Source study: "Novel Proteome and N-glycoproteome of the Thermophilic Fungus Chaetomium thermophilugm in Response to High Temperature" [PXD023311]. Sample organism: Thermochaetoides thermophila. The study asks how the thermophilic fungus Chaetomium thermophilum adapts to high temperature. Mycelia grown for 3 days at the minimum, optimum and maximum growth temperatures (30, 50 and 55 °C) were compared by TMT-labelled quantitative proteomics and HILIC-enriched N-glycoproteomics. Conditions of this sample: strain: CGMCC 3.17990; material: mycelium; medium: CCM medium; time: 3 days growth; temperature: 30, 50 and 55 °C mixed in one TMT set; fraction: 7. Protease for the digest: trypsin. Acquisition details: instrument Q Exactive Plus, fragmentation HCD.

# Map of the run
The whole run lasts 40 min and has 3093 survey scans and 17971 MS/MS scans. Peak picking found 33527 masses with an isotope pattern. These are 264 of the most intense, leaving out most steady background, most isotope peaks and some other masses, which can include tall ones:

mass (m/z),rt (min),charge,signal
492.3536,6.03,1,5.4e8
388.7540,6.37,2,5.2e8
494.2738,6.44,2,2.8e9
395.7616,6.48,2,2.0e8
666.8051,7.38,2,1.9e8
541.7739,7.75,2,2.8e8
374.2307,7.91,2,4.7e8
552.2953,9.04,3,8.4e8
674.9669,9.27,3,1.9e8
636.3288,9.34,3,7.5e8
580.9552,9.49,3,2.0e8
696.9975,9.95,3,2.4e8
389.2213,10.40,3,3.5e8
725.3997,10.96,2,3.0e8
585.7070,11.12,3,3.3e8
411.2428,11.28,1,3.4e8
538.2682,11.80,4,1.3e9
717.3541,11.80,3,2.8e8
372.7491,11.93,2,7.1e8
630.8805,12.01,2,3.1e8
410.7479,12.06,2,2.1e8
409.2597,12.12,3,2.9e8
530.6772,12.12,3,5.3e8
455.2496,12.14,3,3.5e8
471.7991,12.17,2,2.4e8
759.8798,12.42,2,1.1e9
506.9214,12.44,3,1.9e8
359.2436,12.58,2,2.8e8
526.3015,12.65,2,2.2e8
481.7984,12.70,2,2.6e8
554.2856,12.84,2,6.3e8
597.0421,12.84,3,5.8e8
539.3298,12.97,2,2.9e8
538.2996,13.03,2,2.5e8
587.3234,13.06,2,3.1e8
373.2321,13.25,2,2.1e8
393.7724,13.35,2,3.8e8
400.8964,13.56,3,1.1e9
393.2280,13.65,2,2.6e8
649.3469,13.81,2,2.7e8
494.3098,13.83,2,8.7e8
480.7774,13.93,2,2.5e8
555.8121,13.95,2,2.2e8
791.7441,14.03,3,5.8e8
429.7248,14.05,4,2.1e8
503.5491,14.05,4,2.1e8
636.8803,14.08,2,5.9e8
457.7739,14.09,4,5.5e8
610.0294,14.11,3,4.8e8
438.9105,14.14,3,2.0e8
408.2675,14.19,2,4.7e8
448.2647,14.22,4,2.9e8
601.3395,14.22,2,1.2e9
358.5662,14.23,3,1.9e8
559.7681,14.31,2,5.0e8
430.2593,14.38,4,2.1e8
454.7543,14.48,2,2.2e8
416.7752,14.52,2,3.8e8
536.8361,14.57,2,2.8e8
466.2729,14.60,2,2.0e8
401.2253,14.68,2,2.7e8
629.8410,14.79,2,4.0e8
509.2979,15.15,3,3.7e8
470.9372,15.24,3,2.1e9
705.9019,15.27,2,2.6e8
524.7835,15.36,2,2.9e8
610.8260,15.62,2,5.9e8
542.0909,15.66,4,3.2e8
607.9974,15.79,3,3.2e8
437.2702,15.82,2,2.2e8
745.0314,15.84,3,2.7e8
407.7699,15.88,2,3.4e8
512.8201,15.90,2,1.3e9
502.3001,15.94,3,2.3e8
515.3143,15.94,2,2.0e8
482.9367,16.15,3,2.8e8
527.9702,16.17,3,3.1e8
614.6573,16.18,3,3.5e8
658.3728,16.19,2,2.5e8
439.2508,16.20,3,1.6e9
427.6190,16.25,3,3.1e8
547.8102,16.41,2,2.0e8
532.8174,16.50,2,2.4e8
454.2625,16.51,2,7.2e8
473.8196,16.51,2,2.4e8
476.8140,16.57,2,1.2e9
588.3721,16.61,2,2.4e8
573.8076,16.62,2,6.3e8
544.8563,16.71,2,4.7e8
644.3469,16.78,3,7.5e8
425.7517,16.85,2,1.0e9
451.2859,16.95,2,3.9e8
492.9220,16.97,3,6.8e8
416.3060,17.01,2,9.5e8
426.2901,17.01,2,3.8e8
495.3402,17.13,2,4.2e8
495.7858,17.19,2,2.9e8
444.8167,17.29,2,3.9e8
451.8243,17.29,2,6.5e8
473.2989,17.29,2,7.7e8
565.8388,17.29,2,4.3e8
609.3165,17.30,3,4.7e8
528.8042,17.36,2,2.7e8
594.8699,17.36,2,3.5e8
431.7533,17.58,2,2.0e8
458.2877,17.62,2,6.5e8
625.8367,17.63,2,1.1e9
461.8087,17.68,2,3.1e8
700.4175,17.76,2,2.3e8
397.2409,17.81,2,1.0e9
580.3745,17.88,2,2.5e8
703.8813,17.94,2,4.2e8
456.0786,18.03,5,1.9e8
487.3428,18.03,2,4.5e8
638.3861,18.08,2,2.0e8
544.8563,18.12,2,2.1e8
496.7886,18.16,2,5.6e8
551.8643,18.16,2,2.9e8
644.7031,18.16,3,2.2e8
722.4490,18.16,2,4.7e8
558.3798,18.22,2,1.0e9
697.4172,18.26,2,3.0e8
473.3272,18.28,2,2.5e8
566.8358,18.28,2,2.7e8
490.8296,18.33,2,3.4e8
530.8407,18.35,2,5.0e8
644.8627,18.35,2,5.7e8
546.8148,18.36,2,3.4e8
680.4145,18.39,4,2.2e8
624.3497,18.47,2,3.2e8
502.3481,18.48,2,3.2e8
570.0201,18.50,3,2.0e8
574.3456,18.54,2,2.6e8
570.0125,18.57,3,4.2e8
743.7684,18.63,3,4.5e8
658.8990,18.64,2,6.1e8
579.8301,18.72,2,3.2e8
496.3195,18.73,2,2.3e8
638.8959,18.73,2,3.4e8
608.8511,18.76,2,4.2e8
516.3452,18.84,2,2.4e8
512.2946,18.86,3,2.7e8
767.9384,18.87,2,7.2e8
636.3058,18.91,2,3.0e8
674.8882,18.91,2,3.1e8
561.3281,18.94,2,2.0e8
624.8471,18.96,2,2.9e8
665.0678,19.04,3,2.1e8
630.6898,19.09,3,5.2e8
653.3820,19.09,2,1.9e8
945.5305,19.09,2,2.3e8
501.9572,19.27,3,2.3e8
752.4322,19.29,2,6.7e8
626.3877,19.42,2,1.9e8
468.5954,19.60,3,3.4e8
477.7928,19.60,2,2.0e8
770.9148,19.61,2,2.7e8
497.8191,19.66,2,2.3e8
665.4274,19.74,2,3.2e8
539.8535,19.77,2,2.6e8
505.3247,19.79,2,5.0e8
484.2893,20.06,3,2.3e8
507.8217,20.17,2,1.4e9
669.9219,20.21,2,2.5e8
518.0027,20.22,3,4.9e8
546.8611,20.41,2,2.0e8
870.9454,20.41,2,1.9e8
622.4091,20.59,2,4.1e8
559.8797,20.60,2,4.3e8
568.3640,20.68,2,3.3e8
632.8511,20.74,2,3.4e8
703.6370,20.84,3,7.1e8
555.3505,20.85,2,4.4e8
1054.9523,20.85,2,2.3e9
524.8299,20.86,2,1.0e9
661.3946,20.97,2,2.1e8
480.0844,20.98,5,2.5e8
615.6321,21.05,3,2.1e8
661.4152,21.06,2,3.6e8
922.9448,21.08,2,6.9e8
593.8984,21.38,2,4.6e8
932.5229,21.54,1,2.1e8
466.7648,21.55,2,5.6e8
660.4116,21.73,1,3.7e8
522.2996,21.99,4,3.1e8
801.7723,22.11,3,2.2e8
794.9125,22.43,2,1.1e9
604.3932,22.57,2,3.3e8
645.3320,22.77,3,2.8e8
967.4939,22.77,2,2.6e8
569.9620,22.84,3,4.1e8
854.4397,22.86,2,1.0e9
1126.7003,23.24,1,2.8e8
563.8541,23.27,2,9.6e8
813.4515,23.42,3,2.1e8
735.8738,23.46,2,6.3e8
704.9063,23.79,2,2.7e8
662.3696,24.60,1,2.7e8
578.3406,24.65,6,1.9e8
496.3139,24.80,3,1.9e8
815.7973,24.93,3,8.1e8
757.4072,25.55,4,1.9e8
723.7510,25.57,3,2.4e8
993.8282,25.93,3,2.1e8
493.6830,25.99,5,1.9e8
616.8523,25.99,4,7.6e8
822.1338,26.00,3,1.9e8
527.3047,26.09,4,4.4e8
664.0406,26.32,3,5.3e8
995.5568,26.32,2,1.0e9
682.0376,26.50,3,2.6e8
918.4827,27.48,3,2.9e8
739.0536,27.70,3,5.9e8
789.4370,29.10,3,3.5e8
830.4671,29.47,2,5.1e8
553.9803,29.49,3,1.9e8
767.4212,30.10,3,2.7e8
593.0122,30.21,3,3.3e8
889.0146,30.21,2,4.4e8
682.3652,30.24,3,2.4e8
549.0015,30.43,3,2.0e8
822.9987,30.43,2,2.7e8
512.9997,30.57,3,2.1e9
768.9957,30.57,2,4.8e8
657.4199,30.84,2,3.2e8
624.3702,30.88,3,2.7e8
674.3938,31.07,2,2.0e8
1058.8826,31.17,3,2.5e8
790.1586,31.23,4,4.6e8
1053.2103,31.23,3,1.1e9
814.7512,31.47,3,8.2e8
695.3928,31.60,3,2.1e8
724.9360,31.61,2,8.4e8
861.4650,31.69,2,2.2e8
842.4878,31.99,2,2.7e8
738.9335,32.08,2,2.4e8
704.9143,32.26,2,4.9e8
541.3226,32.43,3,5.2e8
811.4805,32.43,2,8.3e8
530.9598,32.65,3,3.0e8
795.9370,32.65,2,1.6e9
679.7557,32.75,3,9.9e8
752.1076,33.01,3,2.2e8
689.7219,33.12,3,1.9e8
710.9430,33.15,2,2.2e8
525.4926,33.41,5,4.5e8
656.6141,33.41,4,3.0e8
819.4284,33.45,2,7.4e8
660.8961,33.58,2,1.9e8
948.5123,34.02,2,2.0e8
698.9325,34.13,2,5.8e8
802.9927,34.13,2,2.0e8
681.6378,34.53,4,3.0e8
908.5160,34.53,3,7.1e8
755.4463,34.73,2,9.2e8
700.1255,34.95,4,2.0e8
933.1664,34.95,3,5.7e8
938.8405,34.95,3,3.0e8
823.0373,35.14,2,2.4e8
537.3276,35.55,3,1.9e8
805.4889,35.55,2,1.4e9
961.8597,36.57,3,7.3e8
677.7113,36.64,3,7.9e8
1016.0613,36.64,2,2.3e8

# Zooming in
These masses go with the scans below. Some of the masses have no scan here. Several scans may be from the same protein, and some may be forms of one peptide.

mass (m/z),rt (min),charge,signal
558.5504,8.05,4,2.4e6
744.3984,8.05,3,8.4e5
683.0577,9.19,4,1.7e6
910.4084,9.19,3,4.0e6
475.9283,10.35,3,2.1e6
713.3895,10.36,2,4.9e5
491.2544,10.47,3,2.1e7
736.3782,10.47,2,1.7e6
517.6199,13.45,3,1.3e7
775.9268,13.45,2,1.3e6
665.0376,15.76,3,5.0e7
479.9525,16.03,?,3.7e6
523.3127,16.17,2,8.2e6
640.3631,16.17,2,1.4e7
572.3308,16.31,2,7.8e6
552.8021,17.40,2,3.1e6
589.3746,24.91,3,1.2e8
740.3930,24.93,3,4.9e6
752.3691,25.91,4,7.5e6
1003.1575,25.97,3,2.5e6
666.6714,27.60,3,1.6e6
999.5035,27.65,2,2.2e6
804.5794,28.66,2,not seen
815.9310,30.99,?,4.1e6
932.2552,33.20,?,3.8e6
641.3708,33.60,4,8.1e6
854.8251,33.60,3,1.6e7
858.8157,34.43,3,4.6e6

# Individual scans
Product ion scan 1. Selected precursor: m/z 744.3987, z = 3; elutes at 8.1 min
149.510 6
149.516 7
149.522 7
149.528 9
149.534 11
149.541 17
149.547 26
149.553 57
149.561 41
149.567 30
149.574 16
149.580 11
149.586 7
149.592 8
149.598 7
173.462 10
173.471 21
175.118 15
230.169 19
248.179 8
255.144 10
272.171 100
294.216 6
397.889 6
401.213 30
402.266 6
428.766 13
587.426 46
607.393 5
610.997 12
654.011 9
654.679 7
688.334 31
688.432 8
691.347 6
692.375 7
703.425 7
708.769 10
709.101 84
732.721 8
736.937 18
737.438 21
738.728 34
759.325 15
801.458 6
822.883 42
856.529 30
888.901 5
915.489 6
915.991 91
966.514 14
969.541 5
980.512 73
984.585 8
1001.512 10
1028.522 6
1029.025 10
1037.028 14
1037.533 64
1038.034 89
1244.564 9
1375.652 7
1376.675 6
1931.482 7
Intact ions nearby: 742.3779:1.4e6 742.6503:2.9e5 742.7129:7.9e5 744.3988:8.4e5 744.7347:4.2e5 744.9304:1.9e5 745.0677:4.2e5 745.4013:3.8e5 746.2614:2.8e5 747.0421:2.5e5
Peak labels:
175.118: y1
272.171: y2
401.213: y3
759.325: y6
1375.652: y10
688.334: y10^2
822.883: y13^2
587.426: b1
294.216: b1^2
856.529: b4
428.766: b4^2
607.393: b5^2
736.937: b8^2
801.458: b9^2
915.991: b11^2
980.512: b12^2
255.144: y2-NH3
738.728: parent-NH3^3
230.169: intact tag
737.438: b8^2 13C
Top candidate: [+229.1629]-K[+229.1629]PGDK[+229.1629]GSDENDEPR
Probability: 99%

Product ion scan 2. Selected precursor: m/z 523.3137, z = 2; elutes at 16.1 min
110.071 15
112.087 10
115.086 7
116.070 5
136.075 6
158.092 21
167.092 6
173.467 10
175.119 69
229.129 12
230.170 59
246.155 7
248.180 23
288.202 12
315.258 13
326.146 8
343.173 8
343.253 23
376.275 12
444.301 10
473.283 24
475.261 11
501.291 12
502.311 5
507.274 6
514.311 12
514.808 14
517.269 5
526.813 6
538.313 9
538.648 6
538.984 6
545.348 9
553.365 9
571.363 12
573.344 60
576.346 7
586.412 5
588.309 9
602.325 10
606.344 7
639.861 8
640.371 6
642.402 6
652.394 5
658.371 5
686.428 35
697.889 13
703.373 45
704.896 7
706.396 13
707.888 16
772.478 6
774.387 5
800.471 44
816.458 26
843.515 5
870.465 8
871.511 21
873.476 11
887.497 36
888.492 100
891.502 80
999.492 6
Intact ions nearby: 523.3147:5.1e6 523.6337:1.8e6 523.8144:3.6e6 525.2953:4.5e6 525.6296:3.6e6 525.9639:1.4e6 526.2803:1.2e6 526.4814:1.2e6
Peak labels:
175.119: y1
246.155: y2
473.283: y4
602.325: y5
703.373: y6
343.253: b1
444.301: b2
573.344: b3
686.428: b4
800.471: b5
871.511: b6
158.092: y1-NH3
229.129: y2-NH3
343.173: y3-NH3
315.258: a1
545.348: a3
772.478: a5
843.515: a6
514.311: parent-H2O^2
112.087: immonium R-NH3
230.170: intact tag
514.808: parent-H2O^2 13C
Top candidate: [+229.1629]-LTELNAR
Probability: 99%

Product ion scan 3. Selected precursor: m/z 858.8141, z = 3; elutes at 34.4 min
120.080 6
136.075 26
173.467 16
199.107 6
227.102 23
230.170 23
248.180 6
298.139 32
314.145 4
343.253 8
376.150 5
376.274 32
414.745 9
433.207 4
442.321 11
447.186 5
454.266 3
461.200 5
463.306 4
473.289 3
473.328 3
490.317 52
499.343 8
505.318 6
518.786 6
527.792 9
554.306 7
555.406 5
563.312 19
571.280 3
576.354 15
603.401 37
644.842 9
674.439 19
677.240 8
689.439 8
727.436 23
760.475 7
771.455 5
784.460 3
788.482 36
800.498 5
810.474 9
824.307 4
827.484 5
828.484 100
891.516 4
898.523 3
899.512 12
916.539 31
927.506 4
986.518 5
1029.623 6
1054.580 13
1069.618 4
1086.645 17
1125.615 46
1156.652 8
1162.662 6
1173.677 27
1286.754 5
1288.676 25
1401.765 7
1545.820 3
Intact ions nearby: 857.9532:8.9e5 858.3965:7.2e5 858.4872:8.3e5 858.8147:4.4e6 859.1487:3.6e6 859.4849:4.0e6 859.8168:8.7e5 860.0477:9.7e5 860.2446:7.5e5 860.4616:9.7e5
Peak labels:
376.274: y1
490.317: y2
603.401: y3
674.439: y4
788.482: y5
916.539: y6
1029.623: y7
1086.645: y8
1173.677: y9
1286.754: y10
343.253: b1
442.321: b2
499.343: b3
727.436: b5
828.484: b6
1054.580: b8
1125.615: b9
1288.676: b10
1401.765: b11
1545.820: b13
473.289: y2-NH3
771.455: y5-NH3
899.512: y6-NH3
1069.618: y8-NH3
1156.652: y9-NH3
810.474: b6-H2O
199.107: internal TP
227.102: internal PE
298.139: internal PEA
314.145: internal QNA
461.200: internal PEAY
136.075: immonium Y
230.170: intact tag
Top candidate: [+229.1629]-LVGPMTPEAYISGIQNAINK[+229.1629]
Probability: 99%

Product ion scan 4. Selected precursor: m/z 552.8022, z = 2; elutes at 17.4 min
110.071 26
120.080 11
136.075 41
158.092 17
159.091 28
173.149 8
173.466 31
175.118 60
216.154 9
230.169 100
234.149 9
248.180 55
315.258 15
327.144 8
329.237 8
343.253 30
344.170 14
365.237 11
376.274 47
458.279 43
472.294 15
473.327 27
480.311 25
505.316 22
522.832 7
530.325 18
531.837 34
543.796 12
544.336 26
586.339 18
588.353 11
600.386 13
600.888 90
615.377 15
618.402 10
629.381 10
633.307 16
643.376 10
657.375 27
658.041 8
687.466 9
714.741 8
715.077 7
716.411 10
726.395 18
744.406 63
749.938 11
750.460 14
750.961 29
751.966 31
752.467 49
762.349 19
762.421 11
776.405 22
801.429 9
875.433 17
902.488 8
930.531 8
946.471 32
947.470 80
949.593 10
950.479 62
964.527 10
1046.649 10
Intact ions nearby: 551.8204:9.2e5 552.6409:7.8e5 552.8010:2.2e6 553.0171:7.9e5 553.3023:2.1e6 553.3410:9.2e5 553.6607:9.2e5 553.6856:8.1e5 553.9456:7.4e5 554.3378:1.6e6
Peak labels:
175.118: y1
633.307: y5
762.349: y6
343.253: b1
472.294: b2
586.339: b3
657.375: b4
744.406: b5
158.092: y1-NH3
344.170: y2-NH3
726.395: b5-H2O
315.258: a1
629.381: a4
716.411: a5
543.796: parent-H2O^2
159.091: immonium W
230.169: intact tag
Top candidate: [+229.1629]-LENASWR
Probability: 99%

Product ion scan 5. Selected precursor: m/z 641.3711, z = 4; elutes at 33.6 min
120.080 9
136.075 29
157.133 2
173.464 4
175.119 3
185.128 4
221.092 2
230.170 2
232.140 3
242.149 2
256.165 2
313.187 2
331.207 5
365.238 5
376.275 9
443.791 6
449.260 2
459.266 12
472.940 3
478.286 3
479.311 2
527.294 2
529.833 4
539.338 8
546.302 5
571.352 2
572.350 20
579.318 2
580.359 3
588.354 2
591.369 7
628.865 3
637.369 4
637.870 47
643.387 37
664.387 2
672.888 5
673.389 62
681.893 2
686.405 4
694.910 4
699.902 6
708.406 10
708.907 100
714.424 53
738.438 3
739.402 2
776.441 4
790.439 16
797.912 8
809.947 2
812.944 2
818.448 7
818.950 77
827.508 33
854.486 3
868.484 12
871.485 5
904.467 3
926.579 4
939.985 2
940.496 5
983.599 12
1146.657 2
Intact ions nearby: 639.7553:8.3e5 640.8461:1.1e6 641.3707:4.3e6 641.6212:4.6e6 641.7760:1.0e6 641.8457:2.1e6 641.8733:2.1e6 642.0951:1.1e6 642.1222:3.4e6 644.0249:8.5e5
Peak labels:
175.119: y1
232.140: y2
331.207: y3
459.266: y4
572.350: y5
643.387: y6
714.424: y7
827.508: y8
926.579: y9
983.599: y10
1146.657: y11
443.791: b4^2
479.311: b5^2
529.833: b6^2
580.359: b7^2
637.870: b8^2
673.389: b9^2
708.907: b10^2
790.439: b11^2
818.950: b12^2
868.484: b13^2
571.352: b7-H2O^2
628.865: b8-H2O^2
664.387: b9-H2O^2
699.902: b10-H2O^2
809.947: b12-H2O^2
157.133: internal LA-CO
185.128: internal LA
221.092: internal YG
242.149: internal IQ
256.165: internal LAA
313.187: internal AIQ
136.075: immonium Y
230.170: intact tag
Top candidate: [+229.1629]-K[+229.1629]LADATTDAAYGVLAAIQVGR
Probability: 99%

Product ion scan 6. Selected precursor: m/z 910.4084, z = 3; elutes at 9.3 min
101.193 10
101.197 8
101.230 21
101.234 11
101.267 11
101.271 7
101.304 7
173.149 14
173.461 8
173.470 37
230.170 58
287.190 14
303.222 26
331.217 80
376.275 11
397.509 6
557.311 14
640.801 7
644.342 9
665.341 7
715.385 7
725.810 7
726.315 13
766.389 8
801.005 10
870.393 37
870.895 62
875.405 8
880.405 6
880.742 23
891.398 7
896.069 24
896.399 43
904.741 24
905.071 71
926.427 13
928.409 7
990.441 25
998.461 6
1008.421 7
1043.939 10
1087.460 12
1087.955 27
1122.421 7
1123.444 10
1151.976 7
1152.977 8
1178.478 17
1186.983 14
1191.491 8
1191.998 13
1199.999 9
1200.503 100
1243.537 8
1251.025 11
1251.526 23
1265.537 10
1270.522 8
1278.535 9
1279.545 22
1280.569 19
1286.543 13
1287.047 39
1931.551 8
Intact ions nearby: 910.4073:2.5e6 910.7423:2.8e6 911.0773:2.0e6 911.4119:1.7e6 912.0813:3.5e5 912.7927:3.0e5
Peak labels:
376.275: y1
665.341: y3
766.389: y4
926.427: y5
870.393: y13^2
1199.999: y19^2
331.217: b1
557.311: b3
644.342: b4
715.385: b5
875.405: b6
990.441: b7
725.810: b11^2
1191.491: y19-NH3^2
303.222: a1
904.741: parent-NH3^3
230.170: intact tag
870.895: y13^2 13C
905.071: parent-NH3^3 13C
1191.998: y19-NH3^2 13C
Top candidate: [+229.1629]-TPESAC[+57.0215]DC[+57.0215]GSRPANAC[+57.0215]TC[+57.0215]EK[+229.1629]
Probability: 99%

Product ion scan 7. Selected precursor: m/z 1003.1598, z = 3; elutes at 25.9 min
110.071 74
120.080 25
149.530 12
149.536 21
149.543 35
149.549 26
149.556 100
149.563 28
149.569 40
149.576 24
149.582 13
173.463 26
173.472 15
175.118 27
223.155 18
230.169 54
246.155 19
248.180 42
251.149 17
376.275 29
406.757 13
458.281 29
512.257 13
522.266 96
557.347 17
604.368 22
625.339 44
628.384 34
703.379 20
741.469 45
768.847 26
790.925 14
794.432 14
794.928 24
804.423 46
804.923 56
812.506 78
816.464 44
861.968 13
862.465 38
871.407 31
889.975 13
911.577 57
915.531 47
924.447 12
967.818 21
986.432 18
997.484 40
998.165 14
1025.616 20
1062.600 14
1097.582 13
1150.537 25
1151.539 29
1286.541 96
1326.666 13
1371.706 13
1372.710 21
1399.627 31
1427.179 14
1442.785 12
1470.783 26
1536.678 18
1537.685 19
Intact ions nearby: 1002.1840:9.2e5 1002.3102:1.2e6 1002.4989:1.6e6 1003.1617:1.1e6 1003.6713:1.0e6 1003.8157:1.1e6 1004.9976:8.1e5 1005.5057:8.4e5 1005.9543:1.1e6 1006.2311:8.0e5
Peak labels:
175.118: y1
246.155: y2
512.257: y4
625.339: y5
871.407: y7
986.432: y8
1286.541: y11
1399.627: y12
1536.678: y13
768.847: y13^2
458.281: b2
557.347: b3
628.384: b4
741.469: b5
812.506: b6
911.577: b7
1025.616: b8
1371.706: b11
1470.783: b12
804.423: b13^2
1442.785: a12
110.071: immonium H
230.169: intact tag
804.923: b13^2 13C
1372.710: b11 13C
1537.685: y13 13C
Top candidate: [+229.1629]-IDVALAVNC[+57.0215]EGVHIGQDDMDIHEAR isolated at M+1
Probability: 99%

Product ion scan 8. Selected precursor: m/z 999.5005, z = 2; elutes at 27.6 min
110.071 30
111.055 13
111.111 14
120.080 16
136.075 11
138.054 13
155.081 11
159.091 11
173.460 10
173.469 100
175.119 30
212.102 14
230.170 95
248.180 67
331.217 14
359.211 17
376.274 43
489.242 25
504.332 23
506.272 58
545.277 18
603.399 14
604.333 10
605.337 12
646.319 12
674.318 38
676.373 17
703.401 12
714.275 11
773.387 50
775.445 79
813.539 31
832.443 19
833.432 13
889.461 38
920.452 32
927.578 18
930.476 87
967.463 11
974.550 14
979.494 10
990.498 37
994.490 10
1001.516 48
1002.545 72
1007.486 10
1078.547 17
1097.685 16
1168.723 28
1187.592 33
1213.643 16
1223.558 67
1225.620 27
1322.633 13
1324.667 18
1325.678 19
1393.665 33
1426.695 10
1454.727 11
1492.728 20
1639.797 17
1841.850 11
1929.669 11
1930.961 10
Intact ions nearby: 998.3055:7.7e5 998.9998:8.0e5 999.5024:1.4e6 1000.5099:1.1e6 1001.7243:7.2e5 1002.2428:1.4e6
Peak labels:
175.119: y1
506.272: y4
605.337: y5
676.373: y6
775.445: y7
1078.547: y10
1225.620: y11
1639.797: y15
359.211: b1
545.277: b3
674.318: b4
773.387: b5
920.452: b6
1007.486: b7
1223.558: b9
1322.633: b10
1393.665: b11
1492.728: b12
489.242: y4-NH3
331.217: a1
646.319: a4
979.494: a7
990.498: parent-H2O^2
120.080: immonium F
230.170: intact tag
Top candidate: [+229.1629]-EGEEVFSTDVAVPFSR
Probability: 99%

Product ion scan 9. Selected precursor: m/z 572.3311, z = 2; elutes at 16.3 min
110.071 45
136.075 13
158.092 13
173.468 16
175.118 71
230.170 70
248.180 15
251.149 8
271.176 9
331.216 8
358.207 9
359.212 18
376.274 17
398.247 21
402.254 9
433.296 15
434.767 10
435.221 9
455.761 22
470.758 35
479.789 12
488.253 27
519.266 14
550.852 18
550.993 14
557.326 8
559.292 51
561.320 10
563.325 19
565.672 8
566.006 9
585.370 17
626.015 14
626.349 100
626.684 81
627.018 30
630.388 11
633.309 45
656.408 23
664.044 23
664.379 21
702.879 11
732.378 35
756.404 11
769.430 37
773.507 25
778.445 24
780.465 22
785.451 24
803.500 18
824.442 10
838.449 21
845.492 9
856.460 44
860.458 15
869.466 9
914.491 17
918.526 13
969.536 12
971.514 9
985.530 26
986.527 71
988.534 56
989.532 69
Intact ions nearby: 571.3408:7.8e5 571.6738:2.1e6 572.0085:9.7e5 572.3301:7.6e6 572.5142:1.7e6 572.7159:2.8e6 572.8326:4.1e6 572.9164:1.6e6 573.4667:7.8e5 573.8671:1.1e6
Peak labels:
175.118: y1
585.370: y5
656.408: y6
785.451: y7
359.212: b1
488.253: b2
559.292: b3
769.430: b5
856.460: b6
969.536: b7
158.092: y1-NH3
271.176: y2-NH3
358.207: y3-NH3
838.449: b6-H2O
331.216: a1
563.325: parent-H2O^2
230.170: intact tag
Top candidate: [+229.1629]-EEAPLSIR
Probability: 99%

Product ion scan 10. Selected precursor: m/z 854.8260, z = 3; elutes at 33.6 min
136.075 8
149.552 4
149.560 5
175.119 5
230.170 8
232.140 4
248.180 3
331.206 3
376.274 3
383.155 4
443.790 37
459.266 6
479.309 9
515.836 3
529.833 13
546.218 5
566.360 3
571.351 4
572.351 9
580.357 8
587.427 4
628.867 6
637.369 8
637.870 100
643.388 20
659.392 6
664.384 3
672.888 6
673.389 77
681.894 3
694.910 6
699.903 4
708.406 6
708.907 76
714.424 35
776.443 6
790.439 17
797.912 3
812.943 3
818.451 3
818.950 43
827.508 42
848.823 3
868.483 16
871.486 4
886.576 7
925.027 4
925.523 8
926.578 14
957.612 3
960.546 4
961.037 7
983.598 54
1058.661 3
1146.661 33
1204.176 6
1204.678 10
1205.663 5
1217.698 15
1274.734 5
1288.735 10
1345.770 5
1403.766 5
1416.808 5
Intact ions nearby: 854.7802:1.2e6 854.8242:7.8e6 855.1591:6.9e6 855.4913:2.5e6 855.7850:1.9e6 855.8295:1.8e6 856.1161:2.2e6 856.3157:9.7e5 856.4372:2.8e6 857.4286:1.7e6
The same neutral mass as scan 5, in a different charge state and at about the same time. The peaks in common include scan 5's y4, y5, y6, y7, y8, y9, y10 and y11.
Peak labels:
175.119: y1
232.140: y2
331.206: y3
459.266: y4
572.351: y5
643.388: y6
714.424: y7
827.508: y8
926.578: y9
983.598: y10
1146.661: y11
1217.698: y12
1288.735: y13
1403.766: y14
587.427: b1
886.576: b4
443.790: b4^2
957.612: b5
479.309: b5^2
1058.661: b6
529.833: b6^2
580.357: b7^2
1274.734: b8
637.870: b8^2
1345.770: b9
673.389: b9^2
1416.808: b10
708.907: b10^2
790.439: b11^2
818.950: b12^2
868.483: b13^2
925.027: b14^2
960.546: b15^2
571.351: b7-H2O^2
628.867: b8-H2O^2
664.384: b9-H2O^2
699.903: b10-H2O^2
848.823: parent-H2O^3
136.075: immonium Y
230.170: intact tag
925.523: b14^2 13C
Top candidate: [+229.1629]-K[+229.1629]LADATTDAAYGVLAAIQVGR
Probability: 99%

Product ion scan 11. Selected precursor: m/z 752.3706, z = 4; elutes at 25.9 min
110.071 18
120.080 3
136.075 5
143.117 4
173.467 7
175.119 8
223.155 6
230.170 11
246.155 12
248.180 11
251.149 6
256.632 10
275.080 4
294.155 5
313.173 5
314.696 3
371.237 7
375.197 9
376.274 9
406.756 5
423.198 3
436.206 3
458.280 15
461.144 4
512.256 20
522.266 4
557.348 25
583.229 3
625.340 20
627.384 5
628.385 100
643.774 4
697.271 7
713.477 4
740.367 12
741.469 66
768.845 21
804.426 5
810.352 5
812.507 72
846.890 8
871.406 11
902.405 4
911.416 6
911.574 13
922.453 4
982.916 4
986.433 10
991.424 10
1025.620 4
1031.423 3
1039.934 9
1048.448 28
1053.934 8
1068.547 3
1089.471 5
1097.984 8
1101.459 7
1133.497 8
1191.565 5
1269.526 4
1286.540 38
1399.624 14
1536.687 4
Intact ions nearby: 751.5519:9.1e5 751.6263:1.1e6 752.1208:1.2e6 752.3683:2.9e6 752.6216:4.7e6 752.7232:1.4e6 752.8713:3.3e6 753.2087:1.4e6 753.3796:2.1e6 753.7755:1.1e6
Peak labels:
175.119: y1
246.155: y2
375.197: y3
512.256: y4
256.632: y4^2
625.340: y5
313.173: y5^2
740.367: y6
871.406: y7
436.206: y7^2
986.433: y8
1101.459: y9
1286.540: y11
643.774: y11^2
1399.624: y12
1536.687: y13
768.845: y13^2
846.890: y15^2
911.416: y16^2
991.424: y17^2
1048.448: y18^2
1097.984: y19^2
1133.497: y20^2
458.280: b2
557.348: b3
628.385: b4
741.469: b5
812.507: b6
911.574: b7
1025.620: b8
804.426: b13^2
1191.565: b20^2
902.405: y16-H2O^2
982.916: y17-NH3^2
1039.934: y18-NH3^2
1089.471: y19-NH3^2
713.477: a5
223.155: internal HI-CO
251.149: internal HI
275.080: internal NC[+57.0215]
294.155: internal GVH
423.198: internal EGVH
461.144: internal NC[+57.0215]EG
110.071: immonium H
230.170: intact tag
Top candidate: [+229.1629]-IDVALAVNC[+57.0215]EGVHIGQDDMDIHEAR
Probability: 99%

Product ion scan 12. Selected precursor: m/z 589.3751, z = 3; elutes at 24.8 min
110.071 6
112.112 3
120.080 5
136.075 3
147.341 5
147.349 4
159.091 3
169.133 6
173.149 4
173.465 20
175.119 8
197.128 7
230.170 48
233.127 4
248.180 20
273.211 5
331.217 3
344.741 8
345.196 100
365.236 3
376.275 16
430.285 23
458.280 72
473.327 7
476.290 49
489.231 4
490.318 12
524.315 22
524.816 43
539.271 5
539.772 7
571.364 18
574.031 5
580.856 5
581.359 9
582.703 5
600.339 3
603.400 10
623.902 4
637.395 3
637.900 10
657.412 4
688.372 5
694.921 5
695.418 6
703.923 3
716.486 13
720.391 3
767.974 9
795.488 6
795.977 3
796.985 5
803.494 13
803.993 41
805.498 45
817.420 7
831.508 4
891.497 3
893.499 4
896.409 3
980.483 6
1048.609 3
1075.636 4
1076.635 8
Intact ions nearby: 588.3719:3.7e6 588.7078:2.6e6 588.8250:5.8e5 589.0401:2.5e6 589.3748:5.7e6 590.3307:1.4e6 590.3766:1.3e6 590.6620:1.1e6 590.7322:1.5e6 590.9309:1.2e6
Peak labels:
376.275: y1
490.318: y2
603.400: y3
716.486: y4
831.508: y5
1075.636: y7
331.217: b1
344.741: b2^2
524.315: b5^2
580.856: b6^2
637.395: b7^2
120.080: immonium F
230.170: intact tag
524.816: b5^2 13C
581.359: b6^2 13C
637.900: b7^2 13C
1076.635: y7 13C
Top candidate: [+229.1629]-TK[+229.1629]PFDLLNK[+229.1629] isolated at M+3
Probability: 99%

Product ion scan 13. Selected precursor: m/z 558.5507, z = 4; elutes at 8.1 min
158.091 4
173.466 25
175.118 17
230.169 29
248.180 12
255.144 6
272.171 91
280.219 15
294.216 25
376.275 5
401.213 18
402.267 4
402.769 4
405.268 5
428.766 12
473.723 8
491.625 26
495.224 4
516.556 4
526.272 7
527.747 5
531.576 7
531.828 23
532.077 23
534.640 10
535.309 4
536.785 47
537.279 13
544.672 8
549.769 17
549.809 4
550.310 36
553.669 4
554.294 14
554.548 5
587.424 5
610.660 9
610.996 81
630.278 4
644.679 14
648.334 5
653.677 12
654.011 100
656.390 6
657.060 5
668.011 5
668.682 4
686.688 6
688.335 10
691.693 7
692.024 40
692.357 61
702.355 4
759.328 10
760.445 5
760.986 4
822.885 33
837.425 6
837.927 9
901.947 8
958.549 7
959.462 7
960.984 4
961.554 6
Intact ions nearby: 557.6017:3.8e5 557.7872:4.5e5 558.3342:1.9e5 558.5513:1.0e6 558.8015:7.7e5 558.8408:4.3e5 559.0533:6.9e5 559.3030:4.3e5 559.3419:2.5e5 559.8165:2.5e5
The same neutral mass as scan 1, at another charge and at about the same time. The peaks in common include scan 1's b1^2, b4^2, y1, y2, y3, y6, y10^2 and y13^2.
Peak labels:
175.118: y1
272.171: y2
401.213: y3
630.278: y5
759.328: y6
688.335: y10^2
822.885: y13^2
587.424: b1
294.216: b1^2
428.766: b4^2
405.268: b5^3
491.625: b8^3
534.640: b9^3
610.996: b11^3
654.011: b12^3
158.091: y1-NH3
255.144: y2-NH3
554.294: parent-NH3^4
230.169: intact tag
554.548: parent-NH3^4 13C
Top candidate: [+229.1629]-K[+229.1629]PGDK[+229.1629]GSDENDEPR
Probability: 99%

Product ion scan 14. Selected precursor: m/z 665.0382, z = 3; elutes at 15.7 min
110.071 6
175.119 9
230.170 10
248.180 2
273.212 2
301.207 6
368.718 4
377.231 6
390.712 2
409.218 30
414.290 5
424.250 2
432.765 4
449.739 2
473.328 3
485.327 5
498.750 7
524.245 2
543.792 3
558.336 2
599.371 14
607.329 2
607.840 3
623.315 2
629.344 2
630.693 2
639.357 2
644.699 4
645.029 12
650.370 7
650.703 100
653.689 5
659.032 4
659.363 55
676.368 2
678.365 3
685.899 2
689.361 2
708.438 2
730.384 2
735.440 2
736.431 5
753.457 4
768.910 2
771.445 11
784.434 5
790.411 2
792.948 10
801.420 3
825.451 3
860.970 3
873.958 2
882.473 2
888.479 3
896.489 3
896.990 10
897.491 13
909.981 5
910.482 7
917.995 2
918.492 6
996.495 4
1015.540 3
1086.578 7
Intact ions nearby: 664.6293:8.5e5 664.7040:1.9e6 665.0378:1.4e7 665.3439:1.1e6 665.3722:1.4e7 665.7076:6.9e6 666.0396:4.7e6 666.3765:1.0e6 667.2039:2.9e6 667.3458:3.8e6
Peak labels: no assignments
Top candidate: unidentified

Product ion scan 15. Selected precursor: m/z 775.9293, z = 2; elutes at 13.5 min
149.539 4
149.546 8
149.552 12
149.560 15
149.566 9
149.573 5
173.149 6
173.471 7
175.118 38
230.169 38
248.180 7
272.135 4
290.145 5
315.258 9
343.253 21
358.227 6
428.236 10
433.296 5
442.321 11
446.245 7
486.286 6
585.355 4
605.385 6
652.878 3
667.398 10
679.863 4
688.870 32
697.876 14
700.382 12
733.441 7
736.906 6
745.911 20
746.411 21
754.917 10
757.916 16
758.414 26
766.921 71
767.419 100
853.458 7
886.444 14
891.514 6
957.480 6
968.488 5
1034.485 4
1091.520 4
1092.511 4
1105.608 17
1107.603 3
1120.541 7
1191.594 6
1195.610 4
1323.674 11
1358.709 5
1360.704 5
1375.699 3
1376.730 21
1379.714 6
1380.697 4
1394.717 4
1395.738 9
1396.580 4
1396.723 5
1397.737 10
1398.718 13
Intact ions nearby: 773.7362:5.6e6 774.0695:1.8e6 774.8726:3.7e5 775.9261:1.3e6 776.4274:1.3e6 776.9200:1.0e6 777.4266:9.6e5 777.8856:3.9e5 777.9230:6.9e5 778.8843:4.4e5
Peak labels:
175.118: y1
290.145: y2
446.245: y3
343.253: b1
442.321: b2
605.385: b3
733.441: b4
891.514: b6
1105.608: b8
1376.730: b10
688.870: b10^2
272.135: y2-H2O
428.236: y3-H2O
1091.520: y9-H2O
1092.511: y9-NH3
1358.709: b10-H2O
679.863: b10-H2O^2
315.258: a1
766.921: parent-H2O^2
767.419: parent-NH3^2
230.169: intact tag
Top candidate: [+229.1629]-IVYQSAVDRDR
Probability: 99%

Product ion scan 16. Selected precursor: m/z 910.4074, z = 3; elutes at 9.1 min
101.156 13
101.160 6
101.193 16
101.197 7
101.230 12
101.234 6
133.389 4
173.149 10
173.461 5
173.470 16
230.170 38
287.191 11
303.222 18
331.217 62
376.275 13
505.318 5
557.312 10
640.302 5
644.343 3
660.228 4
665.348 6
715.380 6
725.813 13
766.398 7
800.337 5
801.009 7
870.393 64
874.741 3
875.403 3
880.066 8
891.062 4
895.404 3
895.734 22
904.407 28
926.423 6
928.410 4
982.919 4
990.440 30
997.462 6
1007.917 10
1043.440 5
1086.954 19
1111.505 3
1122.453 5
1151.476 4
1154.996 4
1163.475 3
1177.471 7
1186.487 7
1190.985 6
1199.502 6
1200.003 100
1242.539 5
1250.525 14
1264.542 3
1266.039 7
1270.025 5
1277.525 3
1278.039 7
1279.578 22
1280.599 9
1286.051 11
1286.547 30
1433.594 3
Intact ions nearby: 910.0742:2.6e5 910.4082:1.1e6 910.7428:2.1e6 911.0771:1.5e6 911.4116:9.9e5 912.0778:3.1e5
Same precursor as scan 6 and at about the same time. Shared peaks include that scan's b7, b11^2, y1, y3, y4, y5, y13^2 and y19^2.
Peak labels:
376.275: y1
505.318: y2
665.348: y3
766.398: y4
926.423: y5
997.462: y6
1111.505: y7
640.302: y9^2
870.393: y13^2
1007.917: y15^2
1043.440: y16^2
1086.954: y17^2
1151.476: y18^2
1200.003: y19^2
800.337: y19^3
331.217: b1
557.312: b3
644.343: b4
715.380: b5
875.403: b6
990.440: b7
725.813: b11^2
1177.471: b19^2
1433.594: b11-NH3
303.222: a1
904.407: parent-H2O^3
660.228: internal PESAC[+57.0215]D
230.170: intact tag
Top candidate: [+229.1629]-TPESAC[+57.0215]DC[+57.0215]GSRPANAC[+57.0215]TC[+57.0215]EK[+229.1629]
Probability: 99%

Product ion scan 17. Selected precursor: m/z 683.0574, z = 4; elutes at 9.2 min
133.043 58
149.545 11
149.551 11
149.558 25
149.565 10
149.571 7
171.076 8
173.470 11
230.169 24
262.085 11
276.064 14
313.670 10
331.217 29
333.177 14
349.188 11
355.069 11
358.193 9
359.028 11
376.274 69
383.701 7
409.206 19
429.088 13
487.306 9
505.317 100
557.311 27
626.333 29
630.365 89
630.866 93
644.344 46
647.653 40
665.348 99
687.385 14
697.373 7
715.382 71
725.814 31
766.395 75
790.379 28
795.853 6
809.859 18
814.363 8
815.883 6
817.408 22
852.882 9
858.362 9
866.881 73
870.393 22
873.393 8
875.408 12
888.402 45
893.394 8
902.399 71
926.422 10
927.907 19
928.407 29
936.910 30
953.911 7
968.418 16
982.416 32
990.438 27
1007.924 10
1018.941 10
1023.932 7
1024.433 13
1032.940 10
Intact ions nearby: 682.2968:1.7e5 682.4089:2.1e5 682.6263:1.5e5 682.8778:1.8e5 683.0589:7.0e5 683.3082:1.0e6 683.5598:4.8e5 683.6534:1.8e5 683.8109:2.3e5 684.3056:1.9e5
The same neutral mass as scan 16, in a different charge state and at about the same time. Shared peaks include that scan's b11^2, y1, y2, y3, y4, y5, y13^2 and y15^2.
Peak labels:
376.274: y1
505.317: y2
665.348: y3
333.177: y3^2
766.395: y4
383.701: y4^2
926.422: y5
790.379: y12^2
870.393: y13^2
927.907: y14^2
1007.924: y15^2
331.217: b1
557.311: b3
644.344: b4
715.382: b5
875.408: b6
990.438: b7
725.814: b11^2
809.859: b13^2
866.881: b14^2
902.399: b15^2
982.416: b16^2
1032.940: b17^2
487.306: y2-H2O
626.333: b4-H2O
697.373: b5-H2O
858.362: b14-NH3^2
893.394: b15-H2O^2
1023.932: b17-H2O^2
1024.433: b17-NH3^2
687.385: a5
262.085: internal C[+57.0215]T
276.064: internal C[+57.0215]D
133.043: immonium C(cam)
230.169: intact tag
928.407: y14^2 13C
Top candidate: [+229.1629]-TPESAC[+57.0215]DC[+57.0215]GSRPANAC[+57.0215]TC[+57.0215]EK[+229.1629]
Probability: 99%

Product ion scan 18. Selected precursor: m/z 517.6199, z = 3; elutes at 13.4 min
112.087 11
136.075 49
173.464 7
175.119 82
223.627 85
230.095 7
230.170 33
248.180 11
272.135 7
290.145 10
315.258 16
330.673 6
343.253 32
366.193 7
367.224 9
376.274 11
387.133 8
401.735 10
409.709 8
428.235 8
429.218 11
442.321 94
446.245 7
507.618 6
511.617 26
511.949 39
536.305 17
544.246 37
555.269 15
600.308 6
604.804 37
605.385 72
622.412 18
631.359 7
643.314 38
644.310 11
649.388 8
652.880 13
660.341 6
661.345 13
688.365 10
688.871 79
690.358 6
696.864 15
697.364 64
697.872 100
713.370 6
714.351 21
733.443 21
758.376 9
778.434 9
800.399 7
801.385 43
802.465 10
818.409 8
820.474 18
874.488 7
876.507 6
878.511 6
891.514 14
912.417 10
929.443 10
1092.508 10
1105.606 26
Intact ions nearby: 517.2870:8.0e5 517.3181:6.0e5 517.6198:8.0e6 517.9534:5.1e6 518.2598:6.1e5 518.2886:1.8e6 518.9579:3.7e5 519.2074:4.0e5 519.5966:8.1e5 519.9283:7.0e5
Same neutral mass as scan 15, at another charge and at about the same time. Shared peaks include that scan's b3, b4, b6, b8, b10^2, y1, y2 and y3.
Peak labels:
175.119: y1
290.145: y2
446.245: y3
223.627: y3^2
660.341: y5
330.673: y5^2
366.193: y6^2
818.409: y7
409.709: y7^2
555.269: y9^2
604.804: y10^2
343.253: b1
442.321: b2
605.385: b3
733.443: b4
820.474: b5
891.514: b6
1105.606: b8
631.359: b9^2
688.871: b10^2
272.135: y2-H2O
428.235: y3-H2O
429.218: y3-NH3
544.246: y4-NH3
643.314: y5-NH3
713.370: y6-H2O
714.351: y6-NH3
800.399: y7-H2O
801.385: y7-NH3
929.443: y8-NH3
1092.508: y9-NH3
802.465: b5-H2O
874.488: b6-NH3
315.258: a1
511.617: parent-H2O^3
511.949: parent-NH3^3
112.087: immonium R-NH3
136.075: immonium Y
230.170: intact tag
Top candidate: [+229.1629]-IVYQSAVDRDR
Probability: 99%

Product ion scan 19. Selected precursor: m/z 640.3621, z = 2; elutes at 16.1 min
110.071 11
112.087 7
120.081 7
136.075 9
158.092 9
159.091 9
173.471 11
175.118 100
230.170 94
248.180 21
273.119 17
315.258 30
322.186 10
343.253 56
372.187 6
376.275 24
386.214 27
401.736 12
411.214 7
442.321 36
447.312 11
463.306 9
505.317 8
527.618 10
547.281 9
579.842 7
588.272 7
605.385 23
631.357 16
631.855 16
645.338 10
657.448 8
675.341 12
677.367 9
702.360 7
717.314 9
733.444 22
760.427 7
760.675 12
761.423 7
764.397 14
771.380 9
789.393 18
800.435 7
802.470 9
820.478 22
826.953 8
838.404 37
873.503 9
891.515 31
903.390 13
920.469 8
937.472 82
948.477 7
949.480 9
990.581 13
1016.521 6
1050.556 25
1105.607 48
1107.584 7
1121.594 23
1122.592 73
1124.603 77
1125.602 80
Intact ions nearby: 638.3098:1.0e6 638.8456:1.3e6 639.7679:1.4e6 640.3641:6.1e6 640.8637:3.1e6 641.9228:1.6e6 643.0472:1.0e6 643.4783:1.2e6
Compared with scan 18, the neutral mass is about 271.13 Da lighter. Recurring here: scan 18's b1, b2, b3, b4, b5, b6, b8 and y1. Moved by the same mass: that scan's y7 to 547.281 (y5 here).
Peak labels:
175.118: y1
547.281: y5
675.341: y6
838.404: y7
937.472: y8
343.253: b1
442.321: b2
605.385: b3
733.444: b4
820.478: b5
891.515: b6
990.581: b7
1105.607: b8
158.092: y1-NH3
273.119: y2-NH3
372.187: y3-NH3
802.470: b5-H2O
873.503: b6-H2O
315.258: a1
631.357: parent-H2O^2
631.855: parent-NH3^2
112.087: immonium R-NH3
136.075: immonium Y
230.170: intact tag
Top candidate: [+229.1629]-IVYQSAVDR
Probability: 99%

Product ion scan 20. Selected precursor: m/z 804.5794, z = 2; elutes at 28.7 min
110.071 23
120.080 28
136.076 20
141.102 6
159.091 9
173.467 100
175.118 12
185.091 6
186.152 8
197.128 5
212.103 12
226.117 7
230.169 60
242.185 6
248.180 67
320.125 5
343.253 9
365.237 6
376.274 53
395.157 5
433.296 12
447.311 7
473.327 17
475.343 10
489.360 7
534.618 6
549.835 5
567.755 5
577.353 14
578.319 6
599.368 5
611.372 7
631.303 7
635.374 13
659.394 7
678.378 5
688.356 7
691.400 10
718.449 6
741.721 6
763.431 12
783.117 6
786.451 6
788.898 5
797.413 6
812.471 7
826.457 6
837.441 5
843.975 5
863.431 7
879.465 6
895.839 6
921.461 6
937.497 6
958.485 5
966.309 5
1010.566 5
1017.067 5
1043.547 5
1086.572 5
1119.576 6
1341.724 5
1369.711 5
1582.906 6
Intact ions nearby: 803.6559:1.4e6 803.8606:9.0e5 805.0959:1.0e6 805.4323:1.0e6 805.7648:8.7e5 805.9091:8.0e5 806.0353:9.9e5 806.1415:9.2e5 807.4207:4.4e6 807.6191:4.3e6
Peak labels: no assignments
Top candidate: no reliable match

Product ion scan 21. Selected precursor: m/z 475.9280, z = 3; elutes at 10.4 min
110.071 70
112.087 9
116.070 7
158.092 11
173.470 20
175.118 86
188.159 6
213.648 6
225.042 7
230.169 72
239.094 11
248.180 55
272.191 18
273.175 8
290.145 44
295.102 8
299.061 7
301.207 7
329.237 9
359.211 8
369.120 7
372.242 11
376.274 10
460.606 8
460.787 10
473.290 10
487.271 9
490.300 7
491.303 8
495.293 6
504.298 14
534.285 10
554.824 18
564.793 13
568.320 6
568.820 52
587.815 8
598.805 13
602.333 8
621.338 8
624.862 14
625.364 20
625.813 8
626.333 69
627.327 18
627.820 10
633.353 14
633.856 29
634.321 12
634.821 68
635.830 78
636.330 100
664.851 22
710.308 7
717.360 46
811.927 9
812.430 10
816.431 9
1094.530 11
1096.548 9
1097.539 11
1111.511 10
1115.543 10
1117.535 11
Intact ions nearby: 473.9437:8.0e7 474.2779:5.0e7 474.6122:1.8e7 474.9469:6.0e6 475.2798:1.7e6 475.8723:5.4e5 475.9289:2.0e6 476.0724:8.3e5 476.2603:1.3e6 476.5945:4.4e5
Peak labels:
175.118: y1
290.145: y2
710.308: y6
534.285: y7^2
359.211: b1
460.787: b4^2
504.298: b5^2
568.820: b6^2
626.333: b7^2
158.092: y1-NH3
495.293: b5-H2O^2
112.087: immonium R-NH3
230.169: intact tag
Top candidate: [+229.1629]-EK[+229.1629]GFSEDR
Probability: 99%

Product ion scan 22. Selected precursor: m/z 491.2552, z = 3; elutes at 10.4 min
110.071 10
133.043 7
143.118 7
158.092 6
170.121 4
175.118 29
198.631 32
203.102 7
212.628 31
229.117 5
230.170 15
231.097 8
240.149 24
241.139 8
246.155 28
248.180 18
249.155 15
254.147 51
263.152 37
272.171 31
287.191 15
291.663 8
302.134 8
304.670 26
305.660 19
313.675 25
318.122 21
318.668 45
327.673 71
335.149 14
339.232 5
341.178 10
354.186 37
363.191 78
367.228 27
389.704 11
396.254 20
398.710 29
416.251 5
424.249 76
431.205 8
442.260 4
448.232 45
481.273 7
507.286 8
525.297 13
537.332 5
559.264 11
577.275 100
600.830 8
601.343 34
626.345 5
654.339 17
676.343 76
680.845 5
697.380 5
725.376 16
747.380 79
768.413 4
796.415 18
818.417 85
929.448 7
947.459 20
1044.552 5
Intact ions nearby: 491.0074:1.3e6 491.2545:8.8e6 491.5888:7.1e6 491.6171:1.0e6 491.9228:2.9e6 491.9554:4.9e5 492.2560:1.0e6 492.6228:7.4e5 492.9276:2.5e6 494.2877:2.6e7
Peak labels:
175.118: y1
335.149: y2
448.232: y3
577.275: y4
676.343: y5
747.380: y6
818.417: y7
947.459: y8
287.191: b1
424.249: b2
212.628: b2^2
525.297: b3
263.152: b3^2
654.339: b4
327.673: b4^2
725.376: b5
363.191: b5^2
796.415: b6
398.710: b6^2
158.092: y1-NH3
318.122: y2-NH3
431.205: y3-NH3
559.264: y4-H2O
929.448: y8-H2O
507.286: b3-H2O
254.147: b3-H2O^2
318.668: b4-H2O^2
354.186: b5-H2O^2
389.704: b6-H2O^2
396.254: a2
626.345: a4
697.380: a5
768.413: a6
203.102: internal TE-CO
229.117: internal VE
231.097: internal TE
302.134: internal TEA
110.071: immonium H
133.043: immonium C(cam)
230.170: intact tag
Top candidate: [+229.1629]-GHTEAAVELC[+57.0215]R
Probability: 99%

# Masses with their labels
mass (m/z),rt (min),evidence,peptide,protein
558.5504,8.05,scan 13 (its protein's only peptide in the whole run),[+229.1629]-K[+229.1629]PGDK[+229.1629]GSDENDEPR,UNC-45/Cro1/She4 central domain-containing protein (G0RXV7) (rests on one peptide)
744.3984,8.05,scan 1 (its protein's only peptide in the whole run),[+229.1629]-K[+229.1629]PGDK[+229.1629]GSDENDEPR,UNC-45/Cro1/She4 central domain-containing protein (G0RXV7) (rests on one peptide)
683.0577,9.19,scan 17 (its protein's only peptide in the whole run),[+229.1629]-TPESAC[+57.0215]DC[+57.0215]GSRPANAC[+57.0215]TC[+57.0215]EK[+229.1629],DUF7871 domain-containing protein (G0S953) (rests on one peptide)
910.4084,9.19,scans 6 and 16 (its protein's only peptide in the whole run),[+229.1629]-TPESAC[+57.0215]DC[+57.0215]GSRPANAC[+57.0215]TC[+57.0215]EK[+229.1629],DUF7871 domain-containing protein (G0S953) (rests on one peptide)
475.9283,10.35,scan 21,[+229.1629]-EK[+229.1629]GFSEDR,Flap endonuclease 1 (G0S2B5)
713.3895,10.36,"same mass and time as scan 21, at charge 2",[+229.1629]-EK[+229.1629]GFSEDR,Flap endonuclease 1 (G0S2B5)
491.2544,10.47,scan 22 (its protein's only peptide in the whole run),[+229.1629]-GHTEAAVELC[+57.0215]R,"3,4-dihydroxy-2-butanone 4-phosphate synthase (G0S8Y7) (rests on one peptide)"
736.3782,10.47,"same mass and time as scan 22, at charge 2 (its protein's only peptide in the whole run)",[+229.1629]-GHTEAAVELC[+57.0215]R,"3,4-dihydroxy-2-butanone 4-phosphate synthase (G0S8Y7) (rests on one peptide)"
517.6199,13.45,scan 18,[+229.1629]-IVYQSAVDRDR,Thiamine biosynthetic bifunctional enzyme-like protein (G0S545)
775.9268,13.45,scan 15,[+229.1629]-IVYQSAVDRDR,Thiamine biosynthetic bifunctional enzyme-like protein (G0S545)
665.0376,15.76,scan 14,no label,-
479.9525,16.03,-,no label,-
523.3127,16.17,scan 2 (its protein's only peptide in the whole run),[+229.1629]-LTELNAR,Guanine nucleotide-binding protein subunit gamma (G0SHB0) (rests on one peptide)
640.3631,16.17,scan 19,[+229.1629]-IVYQSAVDR,Thiamine biosynthetic bifunctional enzyme-like protein (G0S545)
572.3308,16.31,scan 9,[+229.1629]-EEAPLSIR,Flap endonuclease 1 (G0S2B5)
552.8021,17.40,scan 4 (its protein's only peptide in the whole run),[+229.1629]-LENASWR,Nitrogen regulatory protein areA GATA-like domain-containing protein (G0SEU8) (rests on one peptide)
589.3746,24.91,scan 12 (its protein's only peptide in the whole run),[+229.1629]-TK[+229.1629]PFDLLNK[+229.1629] isolated at M+3,DUF2470 domain-containing protein (G0RYE5) (rests on one peptide)
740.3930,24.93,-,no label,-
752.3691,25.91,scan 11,[+229.1629]-IDVALAVNC[+57.0215]EGVHIGQDDMDIHEAR,Thiamine biosynthetic bifunctional enzyme-like protein (G0S545)
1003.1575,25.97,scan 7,[+229.1629]-IDVALAVNC[+57.0215]EGVHIGQDDMDIHEAR isolated at M+1,Thiamine biosynthetic bifunctional enzyme-like protein (G0S545)
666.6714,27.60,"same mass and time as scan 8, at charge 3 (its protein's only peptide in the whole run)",[+229.1629]-EGEEVFSTDVAVPFSR,D-lactate dehydrogenase (cytochrome) (G0S1A7) (rests on one peptide)
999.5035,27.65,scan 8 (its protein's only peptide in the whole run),[+229.1629]-EGEEVFSTDVAVPFSR,D-lactate dehydrogenase (cytochrome) (G0S1A7) (rests on one peptide)
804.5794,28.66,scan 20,no label,-
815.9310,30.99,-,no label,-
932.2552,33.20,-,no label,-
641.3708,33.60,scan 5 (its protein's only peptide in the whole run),[+229.1629]-K[+229.1629]LADATTDAAYGVLAAIQVGR,glutaryl-CoA dehydrogenase (ETF) (G0S2B8) (rests on one peptide)
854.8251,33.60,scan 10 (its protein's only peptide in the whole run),[+229.1629]-K[+229.1629]LADATTDAAYGVLAAIQVGR,glutaryl-CoA dehydrogenase (ETF) (G0S2B8) (rests on one peptide)
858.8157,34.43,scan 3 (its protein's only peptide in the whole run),[+229.1629]-LVGPMTPEAYISGIQNAINK[+229.1629],UAS domain-containing protein (G0S0Y2) (rests on one peptide)

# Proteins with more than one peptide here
- Scans 7, 11, 15, 18 and 19: 3 peptides of Thiamine biosynthetic bifunctional enzyme-like protein (CTHT_0024040, G0S545, Chaetomium thermophilum). These scans cover residues 98-122 and 205-215 of its 546 residues.
- Scans 9 and 21: 2 peptides of Flap endonuclease 1 (CTHT_0016650, G0S2B5, Chaetomium thermophilum). These scans cover residues 12-19 and 318-325 of its 395 residues.